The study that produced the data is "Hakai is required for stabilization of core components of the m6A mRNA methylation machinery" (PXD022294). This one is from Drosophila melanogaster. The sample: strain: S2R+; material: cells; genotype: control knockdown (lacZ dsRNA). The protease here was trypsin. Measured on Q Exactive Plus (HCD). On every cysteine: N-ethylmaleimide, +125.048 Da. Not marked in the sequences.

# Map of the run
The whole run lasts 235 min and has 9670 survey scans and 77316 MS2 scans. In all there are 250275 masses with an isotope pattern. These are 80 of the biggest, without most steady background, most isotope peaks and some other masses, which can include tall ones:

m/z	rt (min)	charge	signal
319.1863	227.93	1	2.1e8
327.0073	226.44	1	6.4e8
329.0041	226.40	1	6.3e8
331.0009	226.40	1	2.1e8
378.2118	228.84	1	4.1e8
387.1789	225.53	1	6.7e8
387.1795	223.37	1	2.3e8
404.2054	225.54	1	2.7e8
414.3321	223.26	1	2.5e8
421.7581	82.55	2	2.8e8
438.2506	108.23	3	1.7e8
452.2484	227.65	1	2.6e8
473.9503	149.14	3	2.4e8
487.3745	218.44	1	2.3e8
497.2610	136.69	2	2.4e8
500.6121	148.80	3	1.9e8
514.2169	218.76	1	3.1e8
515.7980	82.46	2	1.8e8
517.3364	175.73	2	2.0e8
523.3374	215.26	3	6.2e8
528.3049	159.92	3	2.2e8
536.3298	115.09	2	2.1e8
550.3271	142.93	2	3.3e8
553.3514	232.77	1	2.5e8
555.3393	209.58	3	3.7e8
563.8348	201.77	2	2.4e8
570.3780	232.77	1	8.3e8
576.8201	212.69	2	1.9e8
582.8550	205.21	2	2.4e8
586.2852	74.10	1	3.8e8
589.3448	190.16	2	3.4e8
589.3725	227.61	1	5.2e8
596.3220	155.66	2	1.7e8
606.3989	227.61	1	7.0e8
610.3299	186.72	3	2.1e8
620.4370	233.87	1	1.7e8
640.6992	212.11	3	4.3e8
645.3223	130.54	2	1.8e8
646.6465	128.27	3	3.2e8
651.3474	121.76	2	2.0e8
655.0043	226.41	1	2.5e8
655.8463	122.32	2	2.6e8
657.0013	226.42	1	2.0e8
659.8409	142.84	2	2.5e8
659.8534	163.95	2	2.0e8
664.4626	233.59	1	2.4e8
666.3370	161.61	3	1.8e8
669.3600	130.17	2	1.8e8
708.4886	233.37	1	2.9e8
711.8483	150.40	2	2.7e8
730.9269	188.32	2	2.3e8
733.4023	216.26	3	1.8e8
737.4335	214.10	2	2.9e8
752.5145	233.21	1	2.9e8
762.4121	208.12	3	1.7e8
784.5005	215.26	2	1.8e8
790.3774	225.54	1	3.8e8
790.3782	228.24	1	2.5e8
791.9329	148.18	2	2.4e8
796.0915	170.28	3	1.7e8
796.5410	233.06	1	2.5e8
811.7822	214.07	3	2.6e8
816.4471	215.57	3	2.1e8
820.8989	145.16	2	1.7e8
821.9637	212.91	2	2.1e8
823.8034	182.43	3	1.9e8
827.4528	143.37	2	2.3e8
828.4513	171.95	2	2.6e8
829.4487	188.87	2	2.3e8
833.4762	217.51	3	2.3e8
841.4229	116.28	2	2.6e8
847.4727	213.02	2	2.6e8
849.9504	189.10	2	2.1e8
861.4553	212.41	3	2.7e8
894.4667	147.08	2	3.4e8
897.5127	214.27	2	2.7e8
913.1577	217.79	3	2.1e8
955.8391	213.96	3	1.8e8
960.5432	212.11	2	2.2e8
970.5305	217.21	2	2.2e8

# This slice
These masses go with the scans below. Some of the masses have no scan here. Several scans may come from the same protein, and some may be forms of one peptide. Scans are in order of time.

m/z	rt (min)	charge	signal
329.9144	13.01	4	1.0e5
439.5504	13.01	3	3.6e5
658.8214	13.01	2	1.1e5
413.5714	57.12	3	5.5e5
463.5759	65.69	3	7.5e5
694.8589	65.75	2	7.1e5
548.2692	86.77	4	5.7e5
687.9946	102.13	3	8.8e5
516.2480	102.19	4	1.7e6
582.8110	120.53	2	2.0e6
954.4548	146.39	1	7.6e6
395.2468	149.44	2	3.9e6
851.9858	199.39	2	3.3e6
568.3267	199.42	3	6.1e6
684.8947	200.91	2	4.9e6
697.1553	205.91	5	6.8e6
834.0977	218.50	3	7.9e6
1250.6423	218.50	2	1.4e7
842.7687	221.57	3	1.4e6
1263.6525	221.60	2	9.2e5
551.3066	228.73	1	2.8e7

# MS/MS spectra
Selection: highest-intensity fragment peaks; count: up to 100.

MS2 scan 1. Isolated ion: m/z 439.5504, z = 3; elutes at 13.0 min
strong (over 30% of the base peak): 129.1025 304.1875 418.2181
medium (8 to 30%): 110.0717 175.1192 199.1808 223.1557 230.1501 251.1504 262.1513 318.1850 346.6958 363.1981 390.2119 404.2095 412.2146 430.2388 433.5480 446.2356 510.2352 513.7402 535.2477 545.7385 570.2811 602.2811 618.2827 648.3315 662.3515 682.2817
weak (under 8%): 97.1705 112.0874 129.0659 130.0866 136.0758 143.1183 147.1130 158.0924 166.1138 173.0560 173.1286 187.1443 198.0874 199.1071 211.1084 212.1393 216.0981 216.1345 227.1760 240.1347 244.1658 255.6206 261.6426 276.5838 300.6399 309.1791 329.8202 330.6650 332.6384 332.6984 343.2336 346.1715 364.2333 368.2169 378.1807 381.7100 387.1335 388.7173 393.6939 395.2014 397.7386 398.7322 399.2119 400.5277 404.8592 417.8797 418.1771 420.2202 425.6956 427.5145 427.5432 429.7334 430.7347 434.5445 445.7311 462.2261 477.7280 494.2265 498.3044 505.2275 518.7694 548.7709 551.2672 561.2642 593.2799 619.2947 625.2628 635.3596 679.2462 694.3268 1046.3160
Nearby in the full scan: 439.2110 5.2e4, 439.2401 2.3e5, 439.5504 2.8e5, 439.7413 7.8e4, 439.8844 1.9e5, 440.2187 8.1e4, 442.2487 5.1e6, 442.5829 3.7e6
Explained peaks: 110.0717 = imm(H) | 112.0874 = imm(R-NH3) | 158.0924 = y1-NH3 | 175.1192 = y1 | 199.1808 = a2 | 227.1760 = b2 | 255.6206 = y4^2+ | 262.1513 = y2 | 309.1791 = b5-H2O^2+ | 318.1850 = b5^2+ | 332.6384 = y6-H2O^2+ | 346.1715 = y3-NH3 | 346.6958 = b6^2+ | 363.1981 = y3 | 395.2014 = b7-H2O^2+ | 404.2095 = b7^2+ | 418.2181 = parent-CH4SO^3+ | 433.5480 = parent-H2O^3+ | 446.2356 = y4-CH4SO | 477.7280 = b8^2+ | 498.3044 = b4 | 510.2352 = y4 | 513.7402 = y9-CH4SO^2+ | 545.7385 = y9^2+ | 561.2642 = y5-CH4SO | 570.2811 = y10-CH4SO^2+ | 593.2799 = y10-H2O^2+ | 602.2811 = y10^2+ | 618.2827 = y6-CH4SO | 625.2628 = y5 | 635.3596 = b5 | 682.2817 = y6
Top candidate: IIRDHGDM(+15.99)TSR (prob. 0.99)
Source protein: Pre-mRNA-processing-splicing factor 8 (Prp8, A1Z8U0)

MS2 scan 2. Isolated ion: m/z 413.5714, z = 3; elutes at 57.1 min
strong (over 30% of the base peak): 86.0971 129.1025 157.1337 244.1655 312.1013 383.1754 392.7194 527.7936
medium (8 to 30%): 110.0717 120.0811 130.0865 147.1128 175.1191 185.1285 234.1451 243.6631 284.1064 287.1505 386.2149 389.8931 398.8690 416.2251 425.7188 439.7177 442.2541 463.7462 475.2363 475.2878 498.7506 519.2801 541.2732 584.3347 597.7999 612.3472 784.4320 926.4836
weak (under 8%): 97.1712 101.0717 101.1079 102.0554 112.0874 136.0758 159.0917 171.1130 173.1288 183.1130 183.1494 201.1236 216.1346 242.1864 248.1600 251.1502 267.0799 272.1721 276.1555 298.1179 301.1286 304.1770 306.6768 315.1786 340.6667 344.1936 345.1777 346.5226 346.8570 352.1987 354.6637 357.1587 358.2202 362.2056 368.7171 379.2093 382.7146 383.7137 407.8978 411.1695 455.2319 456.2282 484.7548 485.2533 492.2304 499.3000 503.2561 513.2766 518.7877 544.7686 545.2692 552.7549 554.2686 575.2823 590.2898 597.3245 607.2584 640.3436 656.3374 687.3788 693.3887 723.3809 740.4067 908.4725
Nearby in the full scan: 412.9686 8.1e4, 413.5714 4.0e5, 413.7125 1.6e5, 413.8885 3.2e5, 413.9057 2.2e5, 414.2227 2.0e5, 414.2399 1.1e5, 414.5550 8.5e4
Explained peaks: 86.0971 = imm(L/I) | 101.0717 = imm(Q) | 101.1079 = imm(K) | 110.0717 = imm(H) | 129.1025 = y1-H2O | 130.0865 = y1-NH3 | 147.1128 = y1 | 157.1337 = a2 | 159.0917 = imm(W) | 185.1285 = b2 | 216.1346 = y2-H2O | 234.1451 = y2 | 306.6768 = y5^2+ | 344.1936 = y3-H2O | 345.1777 = y3-NH3 | 352.1987 = y8^3+ | 362.2056 = y3 | 379.2093 = internal-QHL | 382.7146 = b6^2+ | 389.8931 = y9^3+ | 407.8978 = parent-NH3^3+ | 455.2319 = y7-NH3^2+ | 463.7462 = y7^2+ | 475.2878 = y4 | 499.3000 = b4 | 518.7877 = y8-H2O^2+ | 519.2801 = y8-NH3^2+ | 527.7936 = y8^2+ | 584.3347 = y9^2+ | 612.3472 = y5 | 723.3809 = y6-NH3 | 740.4067 = y6 | 908.4725 = y7-H2O | 926.4836 = y7
Top candidate: ALKWQHLQSK (prob. 0.99)
Source protein: Pre-mRNA-processing-splicing factor 8 (Prp8, A1Z8U0)

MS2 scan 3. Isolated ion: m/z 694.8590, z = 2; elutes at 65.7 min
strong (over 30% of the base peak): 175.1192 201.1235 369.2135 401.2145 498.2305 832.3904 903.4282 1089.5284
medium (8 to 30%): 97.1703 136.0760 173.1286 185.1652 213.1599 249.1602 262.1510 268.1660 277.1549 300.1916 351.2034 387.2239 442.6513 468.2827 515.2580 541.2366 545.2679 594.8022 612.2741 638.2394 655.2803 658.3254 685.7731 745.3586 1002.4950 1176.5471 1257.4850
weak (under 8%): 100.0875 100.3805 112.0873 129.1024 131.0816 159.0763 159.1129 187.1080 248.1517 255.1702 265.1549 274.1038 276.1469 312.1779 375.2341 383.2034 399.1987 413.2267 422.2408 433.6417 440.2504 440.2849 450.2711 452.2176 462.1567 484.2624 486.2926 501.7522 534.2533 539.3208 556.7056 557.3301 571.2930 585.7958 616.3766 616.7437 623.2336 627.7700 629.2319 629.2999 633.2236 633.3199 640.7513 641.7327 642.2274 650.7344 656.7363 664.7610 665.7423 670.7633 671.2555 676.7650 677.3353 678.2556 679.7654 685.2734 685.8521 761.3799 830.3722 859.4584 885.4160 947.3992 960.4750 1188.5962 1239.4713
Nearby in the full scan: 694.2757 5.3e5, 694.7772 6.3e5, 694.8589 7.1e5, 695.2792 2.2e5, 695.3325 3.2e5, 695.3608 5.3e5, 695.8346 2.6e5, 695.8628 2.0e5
Explained peaks: 112.0873 = imm(R-NH3) | 159.1129 = internal-VS-CO | 173.1286 = a2 | 175.1192 = y1 | 185.1652 = internal-LV-CO | 187.1080 = internal-VS | 201.1235 = b2 | 213.1599 = internal-LV | 300.1916 = b3 | 312.1779 = y2 | 369.2135 = b4-H2O | 387.2239 = b4 | 413.2267 = y3 | 452.2176 = y9^2+ | 468.2827 = b5-H2O | 484.2624 = y4 | 486.2926 = b5 | 501.7522 = y10^2+ | 539.3208 = b6-H2O | 545.2679 = y11^2+ | 557.3301 = b6 | 571.2930 = y5 | 585.7958 = y12-H2O^2+ | 594.8022 = y12^2+ | 658.3254 = y6 | 685.8521 = parent-H2O^2+ | 745.3586 = y7 | 832.3904 = y8 | 885.4160 = y9-H2O | 903.4282 = y9 | 1002.4950 = y10 | 1089.5284 = y11 | 1188.5962 = y12
Top candidate: SLVSVASSSSATHR (prob. 0.99)
Source protein: Protein TRC8 homolog (Trc8, Q7KRW1)
Probable co-eluting peptide: SADEQNEQLLSR [z=2] - 159.0763 = b2 | 262.1510 = y2 | 274.1038 = b3 | 375.2341 = y3 | 616.3766 = y5 | 859.4584 = y7

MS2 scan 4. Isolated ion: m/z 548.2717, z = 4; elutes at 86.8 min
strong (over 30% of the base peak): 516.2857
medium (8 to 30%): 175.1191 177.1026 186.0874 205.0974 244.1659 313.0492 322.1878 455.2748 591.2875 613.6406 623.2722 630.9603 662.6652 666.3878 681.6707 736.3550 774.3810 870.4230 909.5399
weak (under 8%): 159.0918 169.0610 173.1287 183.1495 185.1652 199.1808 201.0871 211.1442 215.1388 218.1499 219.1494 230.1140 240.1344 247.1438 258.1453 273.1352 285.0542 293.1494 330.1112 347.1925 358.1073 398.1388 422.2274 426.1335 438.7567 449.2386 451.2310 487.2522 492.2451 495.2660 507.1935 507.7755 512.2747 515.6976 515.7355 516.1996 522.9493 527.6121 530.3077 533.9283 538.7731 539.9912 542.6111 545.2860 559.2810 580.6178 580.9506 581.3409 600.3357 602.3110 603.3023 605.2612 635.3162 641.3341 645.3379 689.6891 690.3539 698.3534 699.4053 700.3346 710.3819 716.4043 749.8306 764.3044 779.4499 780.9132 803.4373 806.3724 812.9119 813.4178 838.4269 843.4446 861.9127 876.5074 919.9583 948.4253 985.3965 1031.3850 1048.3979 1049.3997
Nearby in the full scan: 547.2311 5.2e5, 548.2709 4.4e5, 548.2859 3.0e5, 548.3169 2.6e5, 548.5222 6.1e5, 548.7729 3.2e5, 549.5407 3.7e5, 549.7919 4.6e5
Explained peaks: 177.1026 = a2 | 205.0974 = b2 | 438.7567 = y7^2+ | 451.2310 = b4 | 512.2747 = y8^2+ | 580.6178 = y14^3+ | 580.9506 = y14^3+ isotope | 613.6406 = y15^3+ | 662.6652 = y16^3+ | 681.6707 = y17^3+ | 698.3534 = y11^2+ | 779.4499 = y6 | 780.9132 = y13-CH4SO^2+ | 812.9119 = y13^2+ | 813.4178 = y13^2+ isotope | 838.4269 = y14-CH4SO^2+ | 861.9127 = y14-NH3^2+ | 870.4230 = y14^2+ | 876.5074 = y7 | 919.9583 = y15^2+
Top candidate: FGFVDTQKEDM(+15.99)PPEHIRK (prob. 0.99)
Source protein: Pre-mRNA-processing-splicing factor 8 (Prp8, A1Z8U0)
Probable co-eluting peptide: GQPIVLGADPK [z=2] - 186.0874 = b2 | 244.1659 = y2 | 487.2522 = y5 | 600.3357 = y6 | 699.4053 = y7 | 909.5399 = y9

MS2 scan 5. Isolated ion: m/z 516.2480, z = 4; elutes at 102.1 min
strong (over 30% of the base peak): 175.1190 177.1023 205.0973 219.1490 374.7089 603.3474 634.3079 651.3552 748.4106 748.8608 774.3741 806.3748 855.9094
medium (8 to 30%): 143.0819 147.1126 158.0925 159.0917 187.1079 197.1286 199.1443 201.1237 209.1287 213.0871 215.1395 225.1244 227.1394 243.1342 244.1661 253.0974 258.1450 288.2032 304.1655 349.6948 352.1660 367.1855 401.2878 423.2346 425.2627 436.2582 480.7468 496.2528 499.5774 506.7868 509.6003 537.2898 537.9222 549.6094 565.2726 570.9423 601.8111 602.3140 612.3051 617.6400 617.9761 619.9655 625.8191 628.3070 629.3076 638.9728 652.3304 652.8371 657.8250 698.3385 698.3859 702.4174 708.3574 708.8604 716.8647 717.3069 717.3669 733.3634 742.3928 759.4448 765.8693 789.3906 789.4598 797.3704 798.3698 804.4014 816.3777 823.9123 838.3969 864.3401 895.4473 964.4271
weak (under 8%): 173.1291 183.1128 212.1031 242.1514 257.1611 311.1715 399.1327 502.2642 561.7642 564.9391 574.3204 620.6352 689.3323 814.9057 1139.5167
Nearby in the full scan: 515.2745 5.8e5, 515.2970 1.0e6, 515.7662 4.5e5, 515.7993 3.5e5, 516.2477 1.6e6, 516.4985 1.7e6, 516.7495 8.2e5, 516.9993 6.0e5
Relative to scan 4, the neutral mass is about 128.09 Da lighter. The peaks in common include that scan's b2. Shifted by that mass, divided by the ion's charge: that scan's y6 to 651.3552 (y5 here), y7 to 748.4106 (y6 here), y7^2+ to 374.7089 (y6^2+ here), y11^2+ to 634.3079 (y10^2+ here), y13^2+ to 748.8608 (y12^2+ here).
Explained peaks: 158.0925 = y1-NH3 | 175.1190 = y1 | 177.1023 = a2 | 205.0973 = b2 | 257.1611 = internal-QK | 258.1450 = internal-KE | 288.2032 = y2 | 304.1655 = internal-GFV | 352.1660 = b3 | 374.7089 = y6^2+ | 425.2627 = y3 | 499.5774 = y12^3+ | 537.9222 = y13^3+ | 570.9423 = y14^3+ | 602.3140 = y10-CH4SO^2+ | 619.9655 = y15^3+ | 634.3079 = y10^2+ | 638.9728 = y16^3+ | 651.3552 = y5 | 689.3323 = y11-H2O^2+ | 698.3385 = y11^2+ | 716.8647 = y12-CH4SO^2+ | 717.3669 = y12-CH4SO^2+ isotope | 748.4106 = y6 | 748.8608 = y12^2+ | 774.3741 = y13-CH4SO^2+ | 797.3704 = y13-H2O^2+ | 806.3748 = y13^2+ | 823.9123 = y14-CH4SO^2+ | 855.9094 = y14^2+ | 895.4473 = y7 | 1139.5167 = y9
Top candidate: FGFVDTQKEDM(+15.99)PPEHIR (prob. 0.99)
Source protein: Pre-mRNA-processing-splicing factor 8 (Prp8, A1Z8U0)

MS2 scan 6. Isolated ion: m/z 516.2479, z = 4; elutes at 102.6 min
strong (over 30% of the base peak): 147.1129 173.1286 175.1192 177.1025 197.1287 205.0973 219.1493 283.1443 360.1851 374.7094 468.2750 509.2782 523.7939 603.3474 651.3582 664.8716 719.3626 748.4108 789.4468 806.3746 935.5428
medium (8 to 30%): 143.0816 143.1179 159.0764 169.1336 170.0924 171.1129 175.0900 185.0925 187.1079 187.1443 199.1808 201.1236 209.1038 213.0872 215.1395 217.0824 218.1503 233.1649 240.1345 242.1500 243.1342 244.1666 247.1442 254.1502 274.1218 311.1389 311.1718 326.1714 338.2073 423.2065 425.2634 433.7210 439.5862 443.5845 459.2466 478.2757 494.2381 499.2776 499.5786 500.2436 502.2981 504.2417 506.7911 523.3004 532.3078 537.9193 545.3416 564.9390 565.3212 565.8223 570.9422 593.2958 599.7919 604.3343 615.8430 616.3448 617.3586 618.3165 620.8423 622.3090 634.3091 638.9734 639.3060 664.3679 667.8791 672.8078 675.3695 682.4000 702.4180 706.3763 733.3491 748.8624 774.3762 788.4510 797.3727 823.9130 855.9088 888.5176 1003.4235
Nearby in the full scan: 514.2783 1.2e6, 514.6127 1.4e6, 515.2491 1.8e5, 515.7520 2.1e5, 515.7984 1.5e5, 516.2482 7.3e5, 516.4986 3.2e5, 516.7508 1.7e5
The same precursor as scan 5 and at about the same time. The peaks in common include scan 5's y10^2+, y12^2+, y12^3+, y13^2+, y13^3+, y14^2+, y14^3+ and y16^3+.
Explained peaks: 175.1192 = y1 | 177.1025 = a2 | 205.0973 = b2 | 374.7094 = y6^2+ | 423.2065 = y10^3+ | 425.2634 = y3 | 499.5786 = y12^3+ | 537.9193 = y13^3+ | 570.9422 = y14^3+ | 634.3091 = y10^2+ | 638.9734 = y16^3+ | 639.3060 = y16^3+ isotope | 651.3582 = y5 | 748.4108 = y6 | 748.8624 = y12^2+ | 774.3762 = y13-CH4SO^2+ | 797.3727 = y13-H2O^2+ | 806.3746 = y13^2+ | 823.9130 = y14-CH4SO^2+ | 855.9088 = y14^2+
Top candidate: FGFVDTQKEDM(+15.99)PPEHIR (prob. 0.99)
Source protein: Pre-mRNA-processing-splicing factor 8 (Prp8, A1Z8U0)

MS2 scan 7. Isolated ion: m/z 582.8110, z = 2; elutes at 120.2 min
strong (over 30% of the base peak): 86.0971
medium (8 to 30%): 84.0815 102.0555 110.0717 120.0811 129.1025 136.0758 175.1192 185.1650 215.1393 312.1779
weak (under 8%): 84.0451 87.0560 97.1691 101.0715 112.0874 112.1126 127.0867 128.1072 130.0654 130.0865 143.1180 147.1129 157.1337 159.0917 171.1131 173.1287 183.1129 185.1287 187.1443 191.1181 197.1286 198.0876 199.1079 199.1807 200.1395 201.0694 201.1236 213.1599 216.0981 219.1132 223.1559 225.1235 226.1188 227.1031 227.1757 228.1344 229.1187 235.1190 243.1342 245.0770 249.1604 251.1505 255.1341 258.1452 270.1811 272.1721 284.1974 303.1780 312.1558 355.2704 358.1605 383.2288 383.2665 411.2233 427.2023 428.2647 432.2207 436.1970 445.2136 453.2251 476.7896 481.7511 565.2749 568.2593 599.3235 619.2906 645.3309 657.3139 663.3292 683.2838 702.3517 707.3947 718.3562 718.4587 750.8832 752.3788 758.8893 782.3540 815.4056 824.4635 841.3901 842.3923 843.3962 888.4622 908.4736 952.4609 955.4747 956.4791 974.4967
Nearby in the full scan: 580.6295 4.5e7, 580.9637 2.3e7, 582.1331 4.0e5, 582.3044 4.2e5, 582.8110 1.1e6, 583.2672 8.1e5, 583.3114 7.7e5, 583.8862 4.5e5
Explained peaks: 86.0971 = imm(L/I) | 112.0874 = imm(R-NH3) | 175.1192 = y1 | 185.1650 = a2 | 213.1599 = b2 | 270.1811 = b3 | 284.1974 = internal-LGL | 355.2704 = a4 | 383.2665 = b4 | 568.2593 = y4 | 619.2906 = y5-CH4SO | 683.2838 = y5 | 718.3562 = y6-CH4SO | 782.3540 = y6 | 888.4622 = y8-CH4SO | 952.4609 = y8
Top candidate: VLGLVDVM(+15.99)M(+15.99)R (prob. 0.99)
Source protein: Protein TRC8 homolog (Trc8, Q7KRW1)

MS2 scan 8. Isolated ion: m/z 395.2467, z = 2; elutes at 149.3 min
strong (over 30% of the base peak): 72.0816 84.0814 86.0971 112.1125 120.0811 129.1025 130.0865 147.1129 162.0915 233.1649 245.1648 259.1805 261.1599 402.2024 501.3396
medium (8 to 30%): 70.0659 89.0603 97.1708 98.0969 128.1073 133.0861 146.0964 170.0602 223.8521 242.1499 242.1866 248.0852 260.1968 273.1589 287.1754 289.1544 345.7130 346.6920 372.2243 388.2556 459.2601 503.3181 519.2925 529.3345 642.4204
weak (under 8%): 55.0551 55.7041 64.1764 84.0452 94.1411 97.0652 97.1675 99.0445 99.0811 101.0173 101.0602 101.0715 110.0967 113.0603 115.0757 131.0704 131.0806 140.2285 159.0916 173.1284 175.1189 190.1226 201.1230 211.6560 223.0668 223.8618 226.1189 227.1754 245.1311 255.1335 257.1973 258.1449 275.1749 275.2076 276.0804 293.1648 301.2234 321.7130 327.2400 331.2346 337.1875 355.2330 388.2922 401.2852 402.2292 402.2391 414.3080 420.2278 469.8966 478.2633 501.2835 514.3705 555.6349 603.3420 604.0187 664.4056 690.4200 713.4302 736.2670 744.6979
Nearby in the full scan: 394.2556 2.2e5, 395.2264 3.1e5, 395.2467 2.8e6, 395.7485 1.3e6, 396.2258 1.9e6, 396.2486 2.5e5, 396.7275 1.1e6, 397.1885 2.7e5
Explained peaks: 72.0816 = imm(V) | 84.0814 = imm(K-NH3) | 86.0971 = imm(L/I) | 98.0969 = a1 | 129.1025 = y1-H2O | 130.0865 = y1-NH3 | 147.1129 = y1 | 242.1499 = internal-LGA | 242.1866 = y2-H2O | 260.1968 = y2 | 261.1599 = a2 | 289.1544 = b2 | 331.2346 = y3 | 355.2330 = internal-LGAL | 388.2556 = y4 | 402.2391 = b3 | 459.2601 = b4 | 501.3396 = y5 | 664.4056 = y6
Top candidate: (+26.02)-VYLGALK (prob. 0.85)
Source protein: Pre-mRNA-processing-splicing factor 8 (Prp8, A1Z8U0)

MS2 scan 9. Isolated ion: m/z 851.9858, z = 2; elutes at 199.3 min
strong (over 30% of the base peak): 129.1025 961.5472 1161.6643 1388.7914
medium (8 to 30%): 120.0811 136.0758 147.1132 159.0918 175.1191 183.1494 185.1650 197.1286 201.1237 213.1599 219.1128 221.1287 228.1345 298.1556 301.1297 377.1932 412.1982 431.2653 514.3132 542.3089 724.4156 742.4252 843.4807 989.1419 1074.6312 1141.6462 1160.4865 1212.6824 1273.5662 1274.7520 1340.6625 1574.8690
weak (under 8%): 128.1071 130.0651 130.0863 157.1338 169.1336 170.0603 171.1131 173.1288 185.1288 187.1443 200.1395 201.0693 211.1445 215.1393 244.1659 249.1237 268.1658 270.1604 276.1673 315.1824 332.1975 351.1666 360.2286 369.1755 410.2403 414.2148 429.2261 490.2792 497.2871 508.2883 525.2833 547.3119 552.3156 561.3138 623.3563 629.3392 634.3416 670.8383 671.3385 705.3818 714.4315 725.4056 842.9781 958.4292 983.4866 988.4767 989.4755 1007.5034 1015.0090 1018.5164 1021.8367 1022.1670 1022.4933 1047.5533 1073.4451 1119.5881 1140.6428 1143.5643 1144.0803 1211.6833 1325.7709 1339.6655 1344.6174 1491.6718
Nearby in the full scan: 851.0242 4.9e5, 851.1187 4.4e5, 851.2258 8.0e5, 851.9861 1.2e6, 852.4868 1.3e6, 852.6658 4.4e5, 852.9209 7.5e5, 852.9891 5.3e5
Explained peaks: 136.0758 = imm(Y) | 157.1338 = internal-LA-CO | 159.0918 = imm(W) | 173.1288 = internal-LS-CO | 175.1191 = y1 | 183.1494 = internal-LP-CO | 185.1288 = internal-LA | 187.1443 = internal-TL-CO | 197.1286 = internal-TL-H2O | 200.1395 = internal-NL-CO | 201.1237 = internal-LS | 211.1445 = internal-LP | 215.1393 = internal-TL | 228.1345 = internal-NL | 298.1556 = b2-NH3 | 301.1297 = internal-WN | 315.1824 = b2 | 410.2403 = internal-PQLA | 412.1982 = b3-NH3 | 414.2148 = internal-WNL | 429.2261 = b3 | 514.3132 = a4 | 525.2833 = b4-NH3 | 542.3089 = b4 | 552.3156 = y4 | 623.3563 = y5 | 629.3392 = b5 | 714.4315 = a6 | 724.4156 = b6-H2O | 725.4056 = b6-NH3 | 742.4252 = b6 | 842.9781 = parent-H2O^2+ | 843.4807 = parent-NH3^2+ | 961.5472 = y8 | 1074.6312 = y9 | 1161.6643 = y10 | 1274.7520 = y11 | 1388.7914 = y12 | 1574.8690 = y13
Top candidate: KWNLSLPQLATLYR (prob. 0.99)
Source protein: Pre-mRNA-processing-splicing factor 8 (Prp8, A1Z8U0)

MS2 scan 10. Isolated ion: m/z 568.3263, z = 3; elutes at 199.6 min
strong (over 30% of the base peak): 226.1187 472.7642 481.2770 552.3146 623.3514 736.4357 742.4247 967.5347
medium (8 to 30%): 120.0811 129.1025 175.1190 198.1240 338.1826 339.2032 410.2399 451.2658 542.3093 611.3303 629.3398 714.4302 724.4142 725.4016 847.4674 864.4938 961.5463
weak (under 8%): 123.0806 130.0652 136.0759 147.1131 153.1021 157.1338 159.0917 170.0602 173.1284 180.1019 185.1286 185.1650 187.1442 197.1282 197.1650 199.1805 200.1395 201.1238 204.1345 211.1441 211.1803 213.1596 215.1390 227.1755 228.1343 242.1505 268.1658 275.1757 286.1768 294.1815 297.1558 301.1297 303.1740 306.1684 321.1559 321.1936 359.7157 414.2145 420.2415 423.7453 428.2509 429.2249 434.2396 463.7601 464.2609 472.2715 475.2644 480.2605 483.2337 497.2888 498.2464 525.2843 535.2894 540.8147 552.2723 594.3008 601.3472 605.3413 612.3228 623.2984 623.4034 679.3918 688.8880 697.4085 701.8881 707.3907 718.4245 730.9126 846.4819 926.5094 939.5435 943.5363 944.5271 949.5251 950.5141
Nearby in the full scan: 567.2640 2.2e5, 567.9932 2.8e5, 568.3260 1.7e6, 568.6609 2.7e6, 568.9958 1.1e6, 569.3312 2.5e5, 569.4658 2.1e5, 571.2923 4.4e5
Same neutral mass as scan 9, at another charge and at about the same time. The peaks in common include scan 9's b3, b4, b5, b6, y1, y4, y5 and y8.
Explained peaks: 136.0759 = imm(Y) | 157.1338 = internal-LA-CO | 159.0917 = imm(W) | 173.1284 = internal-LS-CO | 175.1190 = y1 | 185.1286 = internal-LA | 187.1442 = internal-TL-CO | 197.1282 = internal-TL-H2O | 198.1240 = internal-PQ-CO | 200.1395 = internal-NL-CO | 201.1238 = internal-LS | 211.1441 = internal-LP | 215.1390 = internal-TL | 226.1187 = internal-PQ | 228.1343 = internal-NL | 242.1505 = internal-QL | 268.1658 = internal-LAT-H2O | 286.1768 = internal-LAT | 301.1297 = internal-WN | 303.1740 = y5-H2O^2+ | 306.1684 = b5-H2O^2+ | 321.1559 = y2-NH3 | 338.1826 = y2 | 339.2032 = internal-LPQ | 359.7157 = y6-H2O^2+ | 410.2399 = internal-PQLA | 414.2145 = internal-WNL | 420.2415 = b7^2+ | 423.7453 = y7-H2O^2+ | 428.2509 = internal-NLSL | 429.2249 = b3 | 434.2396 = y3-NH3 | 451.2658 = y3 | 472.2715 = y8-H2O^2+ | 472.7642 = y8-NH3^2+ | 475.2644 = b8-H2O^2+ | 481.2770 = y8^2+ | 525.2843 = b4-NH3 | 535.2894 = y4-NH3 | 540.8147 = b9^2+ | 542.3093 = b4 | 552.3146 = y4 | 601.3472 = a5 | 605.3413 = y5-H2O | 611.3303 = b5-H2O | 623.3514 = y5 | 629.3398 = b5 | 714.4302 = a6 | 718.4245 = y6-H2O | 724.4142 = b6-H2O | 725.4016 = b6-NH3 | 736.4357 = y6 | 742.4247 = b6 | 846.4819 = y7-H2O | 847.4674 = y7-NH3 | 864.4938 = y7 | 939.5435 = a8 | 943.5363 = y8-H2O | 944.5271 = y8-NH3 | 949.5251 = b8-H2O | 950.5141 = b8-NH3 | 961.5463 = y8 | 967.5347 = b8
Top candidate: KWNLSLPQLATLYR (prob. 0.99)
Source protein: Pre-mRNA-processing-splicing factor 8 (Prp8, A1Z8U0)

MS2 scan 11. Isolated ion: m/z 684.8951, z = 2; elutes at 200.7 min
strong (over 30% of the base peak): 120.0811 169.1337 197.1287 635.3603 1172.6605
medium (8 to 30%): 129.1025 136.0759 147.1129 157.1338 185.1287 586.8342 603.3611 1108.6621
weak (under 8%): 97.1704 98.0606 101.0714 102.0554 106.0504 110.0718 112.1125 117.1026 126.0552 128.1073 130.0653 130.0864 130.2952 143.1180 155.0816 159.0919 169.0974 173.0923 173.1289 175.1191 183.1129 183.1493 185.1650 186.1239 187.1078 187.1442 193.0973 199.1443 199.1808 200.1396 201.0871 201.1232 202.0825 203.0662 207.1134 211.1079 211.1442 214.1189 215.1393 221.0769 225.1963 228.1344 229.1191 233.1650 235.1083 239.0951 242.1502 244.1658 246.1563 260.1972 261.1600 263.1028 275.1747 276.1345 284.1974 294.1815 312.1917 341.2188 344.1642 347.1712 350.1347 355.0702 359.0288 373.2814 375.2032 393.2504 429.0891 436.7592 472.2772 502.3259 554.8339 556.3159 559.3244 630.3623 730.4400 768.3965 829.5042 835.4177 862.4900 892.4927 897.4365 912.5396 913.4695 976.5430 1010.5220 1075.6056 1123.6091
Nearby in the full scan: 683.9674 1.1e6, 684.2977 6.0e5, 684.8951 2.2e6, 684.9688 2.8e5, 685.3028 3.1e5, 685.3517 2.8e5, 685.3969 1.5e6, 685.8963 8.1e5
Explained peaks: 102.0554 = imm(E) | 129.1025 = y1-H2O | 130.0864 = y1-NH3 | 147.1129 = y1 | 169.1337 = a2 | 197.1287 = b2 | 201.1232 = internal-ID-CO | 229.1191 = internal-ID | 260.1972 = y2 | 294.1815 = b3 | 344.1642 = internal-PVM(+15.99) | 373.2814 = y3 | 393.2504 = b4 | 502.3259 = y4 | 554.8339 = y10-CH4SO^2+ | 556.3159 = internal-PVM(+15.99)VI | 586.8342 = y10^2+ | 603.3611 = y11-CH4SO^2+ | 635.3603 = y11^2+ | 730.4400 = y6 | 829.5042 = y7 | 912.5396 = y8-CH4SO | 976.5430 = y8 | 1075.6056 = y9 | 1108.6621 = y10-CH4SO | 1172.6605 = y10
Top candidate: VPPVM(+15.99)VIDEILK (prob. 0.99)
Source protein: Protein TRC8 homolog (Trc8, Q7KRW1)

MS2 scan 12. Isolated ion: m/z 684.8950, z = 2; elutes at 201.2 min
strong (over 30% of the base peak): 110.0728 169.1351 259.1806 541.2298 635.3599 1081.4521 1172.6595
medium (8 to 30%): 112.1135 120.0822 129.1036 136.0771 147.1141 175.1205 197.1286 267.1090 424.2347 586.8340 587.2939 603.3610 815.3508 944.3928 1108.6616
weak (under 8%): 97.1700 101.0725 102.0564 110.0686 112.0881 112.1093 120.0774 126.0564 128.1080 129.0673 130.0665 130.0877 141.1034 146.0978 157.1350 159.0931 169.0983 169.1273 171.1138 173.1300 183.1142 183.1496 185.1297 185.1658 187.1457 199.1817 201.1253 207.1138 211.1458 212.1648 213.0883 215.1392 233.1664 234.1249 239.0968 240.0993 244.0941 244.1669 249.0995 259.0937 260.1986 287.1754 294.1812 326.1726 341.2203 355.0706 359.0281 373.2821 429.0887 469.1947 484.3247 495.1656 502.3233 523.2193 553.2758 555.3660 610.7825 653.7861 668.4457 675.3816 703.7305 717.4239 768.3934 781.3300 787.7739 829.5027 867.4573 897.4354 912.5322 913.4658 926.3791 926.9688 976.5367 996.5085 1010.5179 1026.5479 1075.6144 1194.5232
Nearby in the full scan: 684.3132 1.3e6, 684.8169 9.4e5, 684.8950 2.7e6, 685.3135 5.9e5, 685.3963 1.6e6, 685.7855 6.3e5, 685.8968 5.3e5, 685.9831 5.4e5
The same precursor as scan 11 and at about the same time. Shared peaks include that scan's y3, y4, y7, y8, y9, y10, y10^2+ and y11^2+.
Explained peaks: 102.0564 = imm(E) | 129.1036 = y1-H2O | 130.0877 = y1-NH3 | 147.1141 = y1 | 169.1351 = a2 | 197.1286 = b2 | 260.1986 = y2 | 294.1812 = b3 | 373.2821 = y3 | 502.3233 = y4 | 586.8340 = y10^2+ | 603.3610 = y11-CH4SO^2+ | 635.3599 = y11^2+ | 829.5027 = y7 | 867.4573 = b8 | 976.5367 = y8 | 996.5085 = b9 | 1075.6144 = y9 | 1108.6616 = y10-CH4SO | 1172.6595 = y10
Top candidate: VPPVM(+15.99)VIDEILK (prob. 0.99)
Source protein: Protein TRC8 homolog (Trc8, Q7KRW1)

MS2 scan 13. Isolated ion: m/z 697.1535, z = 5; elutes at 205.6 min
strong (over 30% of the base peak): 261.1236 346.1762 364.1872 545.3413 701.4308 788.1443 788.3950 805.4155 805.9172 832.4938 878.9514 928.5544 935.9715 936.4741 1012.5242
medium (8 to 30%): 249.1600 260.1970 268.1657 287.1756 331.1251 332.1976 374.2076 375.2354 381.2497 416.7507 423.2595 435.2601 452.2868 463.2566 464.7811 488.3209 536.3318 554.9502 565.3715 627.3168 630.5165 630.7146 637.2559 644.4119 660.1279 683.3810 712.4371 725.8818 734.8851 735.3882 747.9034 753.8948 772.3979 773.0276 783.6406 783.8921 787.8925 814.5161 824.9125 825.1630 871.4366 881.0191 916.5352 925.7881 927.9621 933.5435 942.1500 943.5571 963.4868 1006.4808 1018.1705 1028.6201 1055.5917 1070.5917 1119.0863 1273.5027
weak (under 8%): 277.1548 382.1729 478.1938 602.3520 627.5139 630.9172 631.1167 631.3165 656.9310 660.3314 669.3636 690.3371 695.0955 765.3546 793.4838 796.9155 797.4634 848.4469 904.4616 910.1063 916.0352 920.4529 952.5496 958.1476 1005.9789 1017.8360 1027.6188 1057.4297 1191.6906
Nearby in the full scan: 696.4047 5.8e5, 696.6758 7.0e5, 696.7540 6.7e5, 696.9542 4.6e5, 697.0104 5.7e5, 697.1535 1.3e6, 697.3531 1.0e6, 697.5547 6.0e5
Explained peaks: 260.1970 = y2 | 332.1976 = b3 | 416.7507 = y7^2+ | 423.2595 = y3 | 630.5165 = y25^5+ | 630.7146 = y25^5+ isotope | 630.9172 = y25^5+ 2nd isotope | 631.1167 = y25^5+ 3rd isotope | 753.8948 = y12^2+ | 832.4938 = y7 | 871.4366 = y21^3+ | 878.9514 = y14^2+ | 925.7881 = y22^3+ | 933.5435 = y8 | 963.4868 = y23^3+ | 1017.8360 = y24^3+ | 1018.1705 = y24^3+ isotope | 1070.5917 = y9 | 1119.0863 = y18^2+
Top candidate: IAFPYLYNNM(+15.99)PHFVHLSWYHTPNVVYIK as its M+2 isotope (prob. 0.65) / IAFPYLYN(+0.98)NM(+15.99)PHFVHLSWYHTPNVVYIK as its M+1 isotope (prob. 0.15) / IAFPYLYNN(+0.98)M(+15.99)PHFVHLSWYHTPNVVYIK as its M+1 isotope (prob. 0.10)
The extra dalton could be deamidation or an isotope peak.
Source protein: Pre-mRNA-processing-splicing factor 8 (Prp8, A1Z8U0)

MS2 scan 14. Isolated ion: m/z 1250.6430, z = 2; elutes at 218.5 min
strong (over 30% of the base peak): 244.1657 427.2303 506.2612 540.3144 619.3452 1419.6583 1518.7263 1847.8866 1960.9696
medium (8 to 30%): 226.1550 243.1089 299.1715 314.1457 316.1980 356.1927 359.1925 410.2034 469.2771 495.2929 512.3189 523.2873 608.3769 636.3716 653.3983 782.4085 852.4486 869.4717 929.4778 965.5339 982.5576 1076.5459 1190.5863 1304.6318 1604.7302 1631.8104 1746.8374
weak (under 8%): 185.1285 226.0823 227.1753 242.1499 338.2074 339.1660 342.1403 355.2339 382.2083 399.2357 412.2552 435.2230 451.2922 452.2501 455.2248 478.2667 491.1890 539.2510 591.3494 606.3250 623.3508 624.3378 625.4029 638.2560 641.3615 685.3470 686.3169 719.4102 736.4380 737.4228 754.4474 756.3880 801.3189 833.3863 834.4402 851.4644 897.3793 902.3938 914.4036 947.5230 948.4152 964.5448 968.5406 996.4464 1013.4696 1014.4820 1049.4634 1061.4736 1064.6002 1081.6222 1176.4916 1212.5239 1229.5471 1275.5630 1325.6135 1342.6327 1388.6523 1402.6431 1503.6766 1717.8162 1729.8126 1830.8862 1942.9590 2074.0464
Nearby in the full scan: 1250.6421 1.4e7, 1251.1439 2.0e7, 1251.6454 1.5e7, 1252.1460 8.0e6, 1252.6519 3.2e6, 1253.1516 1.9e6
Explained peaks: 185.1285 = b2 | 226.1550 = y2-H2O | 227.1753 = internal-LL | 242.1499 = internal-QL | 243.1089 = internal-NQ | 244.1657 = y2 | 299.1715 = b3 | 314.1457 = internal-ANQ | 355.2339 = internal-QLL | 356.1927 = internal-NQL | 359.1925 = y3 | 399.2357 = a4 | 410.2034 = b4-NH3 | 427.2303 = b4 | 469.2771 = internal-NQLL | 491.1890 = internal-DNNF | 506.2612 = y4 | 512.3189 = a5 | 523.2873 = b5-NH3 | 539.2510 = internal-YLFD | 540.3144 = b5 | 619.3452 = y5 | 625.4029 = a6 | 636.3716 = b6-NH3 | 653.3983 = b6 | 736.4380 = b7-H2O | 737.4228 = b7-NH3 | 754.4474 = b7 | 782.4085 = y6 | 851.4644 = b8-H2O | 852.4486 = b8-NH3 | 869.4717 = b8 | 929.4778 = y7 | 964.5448 = b9-H2O | 965.5339 = b9-NH3 | 982.5576 = b9 | 1064.6002 = b10-NH3 | 1076.5459 = y8 | 1081.6222 = b10 | 1190.5863 = y9 | 1304.6318 = y10 | 1402.6431 = y11-NH3 | 1419.6583 = y11 | 1518.7263 = y12 | 1631.8104 = y13 | 1729.8126 = y14-NH3 | 1746.8374 = y14 | 1847.8866 = y15 | 1942.9590 = y16-H2O | 1960.9696 = y16 | 2074.0464 = y17
Top candidate: LANQLLTDLVDNNFFYLFDPK (prob. 0.99)
Source protein: Pre-mRNA-processing-splicing factor 8 (Prp8, A1Z8U0)

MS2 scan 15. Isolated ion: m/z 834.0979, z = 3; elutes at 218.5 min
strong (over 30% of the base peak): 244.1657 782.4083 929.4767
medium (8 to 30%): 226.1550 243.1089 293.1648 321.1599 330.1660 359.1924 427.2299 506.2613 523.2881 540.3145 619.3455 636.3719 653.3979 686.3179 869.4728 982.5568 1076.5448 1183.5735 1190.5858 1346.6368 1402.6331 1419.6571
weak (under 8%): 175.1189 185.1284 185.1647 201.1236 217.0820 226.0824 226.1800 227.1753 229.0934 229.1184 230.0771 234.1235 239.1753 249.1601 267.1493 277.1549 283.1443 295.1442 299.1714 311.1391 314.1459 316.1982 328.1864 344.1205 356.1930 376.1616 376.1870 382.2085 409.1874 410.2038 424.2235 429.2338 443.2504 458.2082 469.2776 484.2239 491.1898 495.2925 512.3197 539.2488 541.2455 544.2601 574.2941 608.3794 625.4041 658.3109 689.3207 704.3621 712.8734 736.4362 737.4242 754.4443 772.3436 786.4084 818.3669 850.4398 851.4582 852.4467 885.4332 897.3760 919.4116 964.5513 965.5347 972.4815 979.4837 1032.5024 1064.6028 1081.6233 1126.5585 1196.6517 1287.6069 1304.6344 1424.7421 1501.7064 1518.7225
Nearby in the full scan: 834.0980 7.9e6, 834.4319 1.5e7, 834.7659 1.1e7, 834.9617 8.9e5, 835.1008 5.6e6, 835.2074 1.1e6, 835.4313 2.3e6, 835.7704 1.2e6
The same neutral mass as scan 14, in a different charge state and at about the same time. Shared peaks include scan 14's y5, y6, y7, y8, y9, y10, y11 and y12.
Explained peaks: 185.1284 = b2 | 201.1236 = internal-DL-CO | 217.0820 = internal-TD | 226.1550 = y2-H2O | 227.1753 = internal-LL | 229.0934 = internal-NN | 229.1184 = internal-DL | 230.0771 = internal-DN | 243.1089 = internal-NQ | 244.1657 = y2 | 249.1601 = internal-YL-CO | 267.1493 = internal-FF-CO | 277.1549 = internal-YL | 283.1443 = internal-FY-CO | 295.1442 = internal-FF | 299.1714 = b3 | 311.1391 = internal-FY | 314.1459 = internal-ANQ | 328.1864 = internal-DLV | 330.1660 = internal-LTD | 344.1205 = internal-DNN | 356.1930 = internal-NQL | 359.1924 = y3 | 376.1616 = internal-NNF | 376.1870 = internal-LFD | 409.1874 = internal-NFF | 410.2038 = b4-NH3 | 424.2235 = internal-FYL | 427.2299 = b4 | 429.2338 = internal-TDLV | 443.2504 = internal-LLTD | 458.2082 = internal-FFY | 469.2776 = internal-NQLL | 491.1898 = internal-DNNF | 506.2613 = y4 | 512.3197 = a5 | 523.2881 = b5-NH3 | 539.2488 = internal-YLFD | 540.3145 = b5 | 619.3455 = y5 | 625.4041 = a6 | 636.3719 = b6-NH3 | 653.3979 = b6 | 736.4362 = b7-H2O | 737.4242 = b7-NH3 | 754.4443 = b7 | 782.4083 = y6 | 851.4582 = b8-H2O | 852.4467 = b8-NH3 | 869.4728 = b8 | 929.4767 = y7 | 964.5513 = b9-H2O | 965.5347 = b9-NH3 | 972.4815 = y16-NH3^2+ | 982.5568 = b9 | 1064.6028 = b10-NH3 | 1076.5448 = y8 | 1081.6233 = b10 | 1190.5858 = y9 | 1196.6517 = b11 | 1287.6069 = y10-NH3 | 1304.6344 = y10 | 1402.6331 = y11-NH3 | 1419.6571 = y11 | 1424.7421 = b13 | 1501.7064 = y12-NH3 | 1518.7225 = y12
Top candidate: LANQLLTDLVDNNFFYLFDPK (prob. 0.99)
Source protein: Pre-mRNA-processing-splicing factor 8 (Prp8, A1Z8U0)

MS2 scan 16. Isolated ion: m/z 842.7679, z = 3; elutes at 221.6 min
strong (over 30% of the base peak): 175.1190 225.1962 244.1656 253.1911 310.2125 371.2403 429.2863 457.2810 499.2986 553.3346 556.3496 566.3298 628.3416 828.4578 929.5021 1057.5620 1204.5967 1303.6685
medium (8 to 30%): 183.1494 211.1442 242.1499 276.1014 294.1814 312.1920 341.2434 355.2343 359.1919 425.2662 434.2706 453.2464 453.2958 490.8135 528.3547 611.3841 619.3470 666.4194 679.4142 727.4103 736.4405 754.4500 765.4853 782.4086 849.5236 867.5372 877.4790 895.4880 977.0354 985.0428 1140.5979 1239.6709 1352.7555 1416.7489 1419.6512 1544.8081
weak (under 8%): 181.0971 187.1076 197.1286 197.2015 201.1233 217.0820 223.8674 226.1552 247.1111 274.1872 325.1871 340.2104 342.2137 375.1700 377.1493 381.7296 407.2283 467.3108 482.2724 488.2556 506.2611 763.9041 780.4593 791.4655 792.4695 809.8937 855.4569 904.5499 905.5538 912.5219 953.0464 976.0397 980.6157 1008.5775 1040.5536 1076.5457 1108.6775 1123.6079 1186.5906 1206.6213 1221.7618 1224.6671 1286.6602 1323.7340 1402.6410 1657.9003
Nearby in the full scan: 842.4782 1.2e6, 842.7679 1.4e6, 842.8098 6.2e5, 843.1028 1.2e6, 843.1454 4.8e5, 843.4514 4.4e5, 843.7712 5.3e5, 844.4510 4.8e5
Relative to scan 15, this peptide measures about 26.01 Da heavier. Shared peaks include scan 15's y2, y3, y4, y5, y6, y8 and y11. Shifted by that mass: scan 15's b2 to 211.1442, b3 to 325.1871, b4 to 453.2464, b5 to 566.3298, b6 to 679.4142.
Explained peaks: 183.1494 = a2 | 211.1442 = b2 | 226.1552 = y2-H2O | 244.1656 = y2 | 325.1871 = b3 | 359.1919 = y3 | 453.2464 = b4 | 488.2556 = y4-H2O | 506.2611 = y4 | 566.3298 = b5 | 619.3470 = y5 | 679.4142 = b6 | 780.4593 = b7 | 782.4086 = y6 | 877.4790 = b8-H2O | 895.4880 = b8 | 1008.5775 = b9 | 1076.5457 = y8 | 1402.6410 = y11-NH3 | 1419.6512 = y11
Top candidate: (+26.02)-LANQLLTDLVDNNFFYLFDPK (prob. 0.90)
Source protein: Pre-mRNA-processing-splicing factor 8 (Prp8, A1Z8U0)

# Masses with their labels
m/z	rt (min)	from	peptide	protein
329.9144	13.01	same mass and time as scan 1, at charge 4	IIRDHGDM(+15.99)TSR	Prp8
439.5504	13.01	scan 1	IIRDHGDM(+15.99)TSR	Prp8
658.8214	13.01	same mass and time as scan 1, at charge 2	IIRDHGDM(+15.99)TSR	Prp8
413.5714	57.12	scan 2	ALKWQHLQSK	Prp8
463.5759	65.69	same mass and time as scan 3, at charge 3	SLVSVASSSSATHR	Trc8
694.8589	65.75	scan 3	SLVSVASSSSATHR	Trc8
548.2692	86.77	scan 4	FGFVDTQKEDM(+15.99)PPEHIRK	Prp8
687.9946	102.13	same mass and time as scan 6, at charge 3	FGFVDTQKEDM(+15.99)PPEHIR	Prp8
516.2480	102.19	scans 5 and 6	FGFVDTQKEDM(+15.99)PPEHIR	Prp8
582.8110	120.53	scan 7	VLGLVDVM(+15.99)M(+15.99)R	Trc8
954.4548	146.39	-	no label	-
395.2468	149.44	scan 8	(+26.02)-VYLGALK	Prp8
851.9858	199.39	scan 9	KWNLSLPQLATLYR	Prp8
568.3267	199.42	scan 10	KWNLSLPQLATLYR	Prp8
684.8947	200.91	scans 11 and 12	VPPVM(+15.99)VIDEILK	Trc8
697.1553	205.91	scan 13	IAFPYLYNNM(+15.99)PHFVHLSWYHTPNVVYIK as its M+2 isotope (uncertain)	Prp8
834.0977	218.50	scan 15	LANQLLTDLVDNNFFYLFDPK	Prp8
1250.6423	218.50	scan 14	LANQLLTDLVDNNFFYLFDPK	Prp8
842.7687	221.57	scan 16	(+26.02)-LANQLLTDLVDNNFFYLFDPK	Prp8
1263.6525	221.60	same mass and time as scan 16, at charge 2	(+26.02)-LANQLLTDLVDNNFFYLFDPK	Prp8
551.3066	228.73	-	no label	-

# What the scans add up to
- Scans 1, 2, 4, 5, 6, 8, 9, 10, 13, 14, 15 and 16: 8 peptides of Pre-mRNA-processing-splicing factor 8 (Prp8, A1Z8U0). These scans cover residues 94-103, 111-139, 147-153, 286-320 and 373-400 of its 2396 residues.
- Scans 3, 7, 11 and 12: 3 peptides of Protein TRC8 homolog (Trc8, Q7KRW1). These scans cover residues 7-28 and 748-761 of its 809 residues.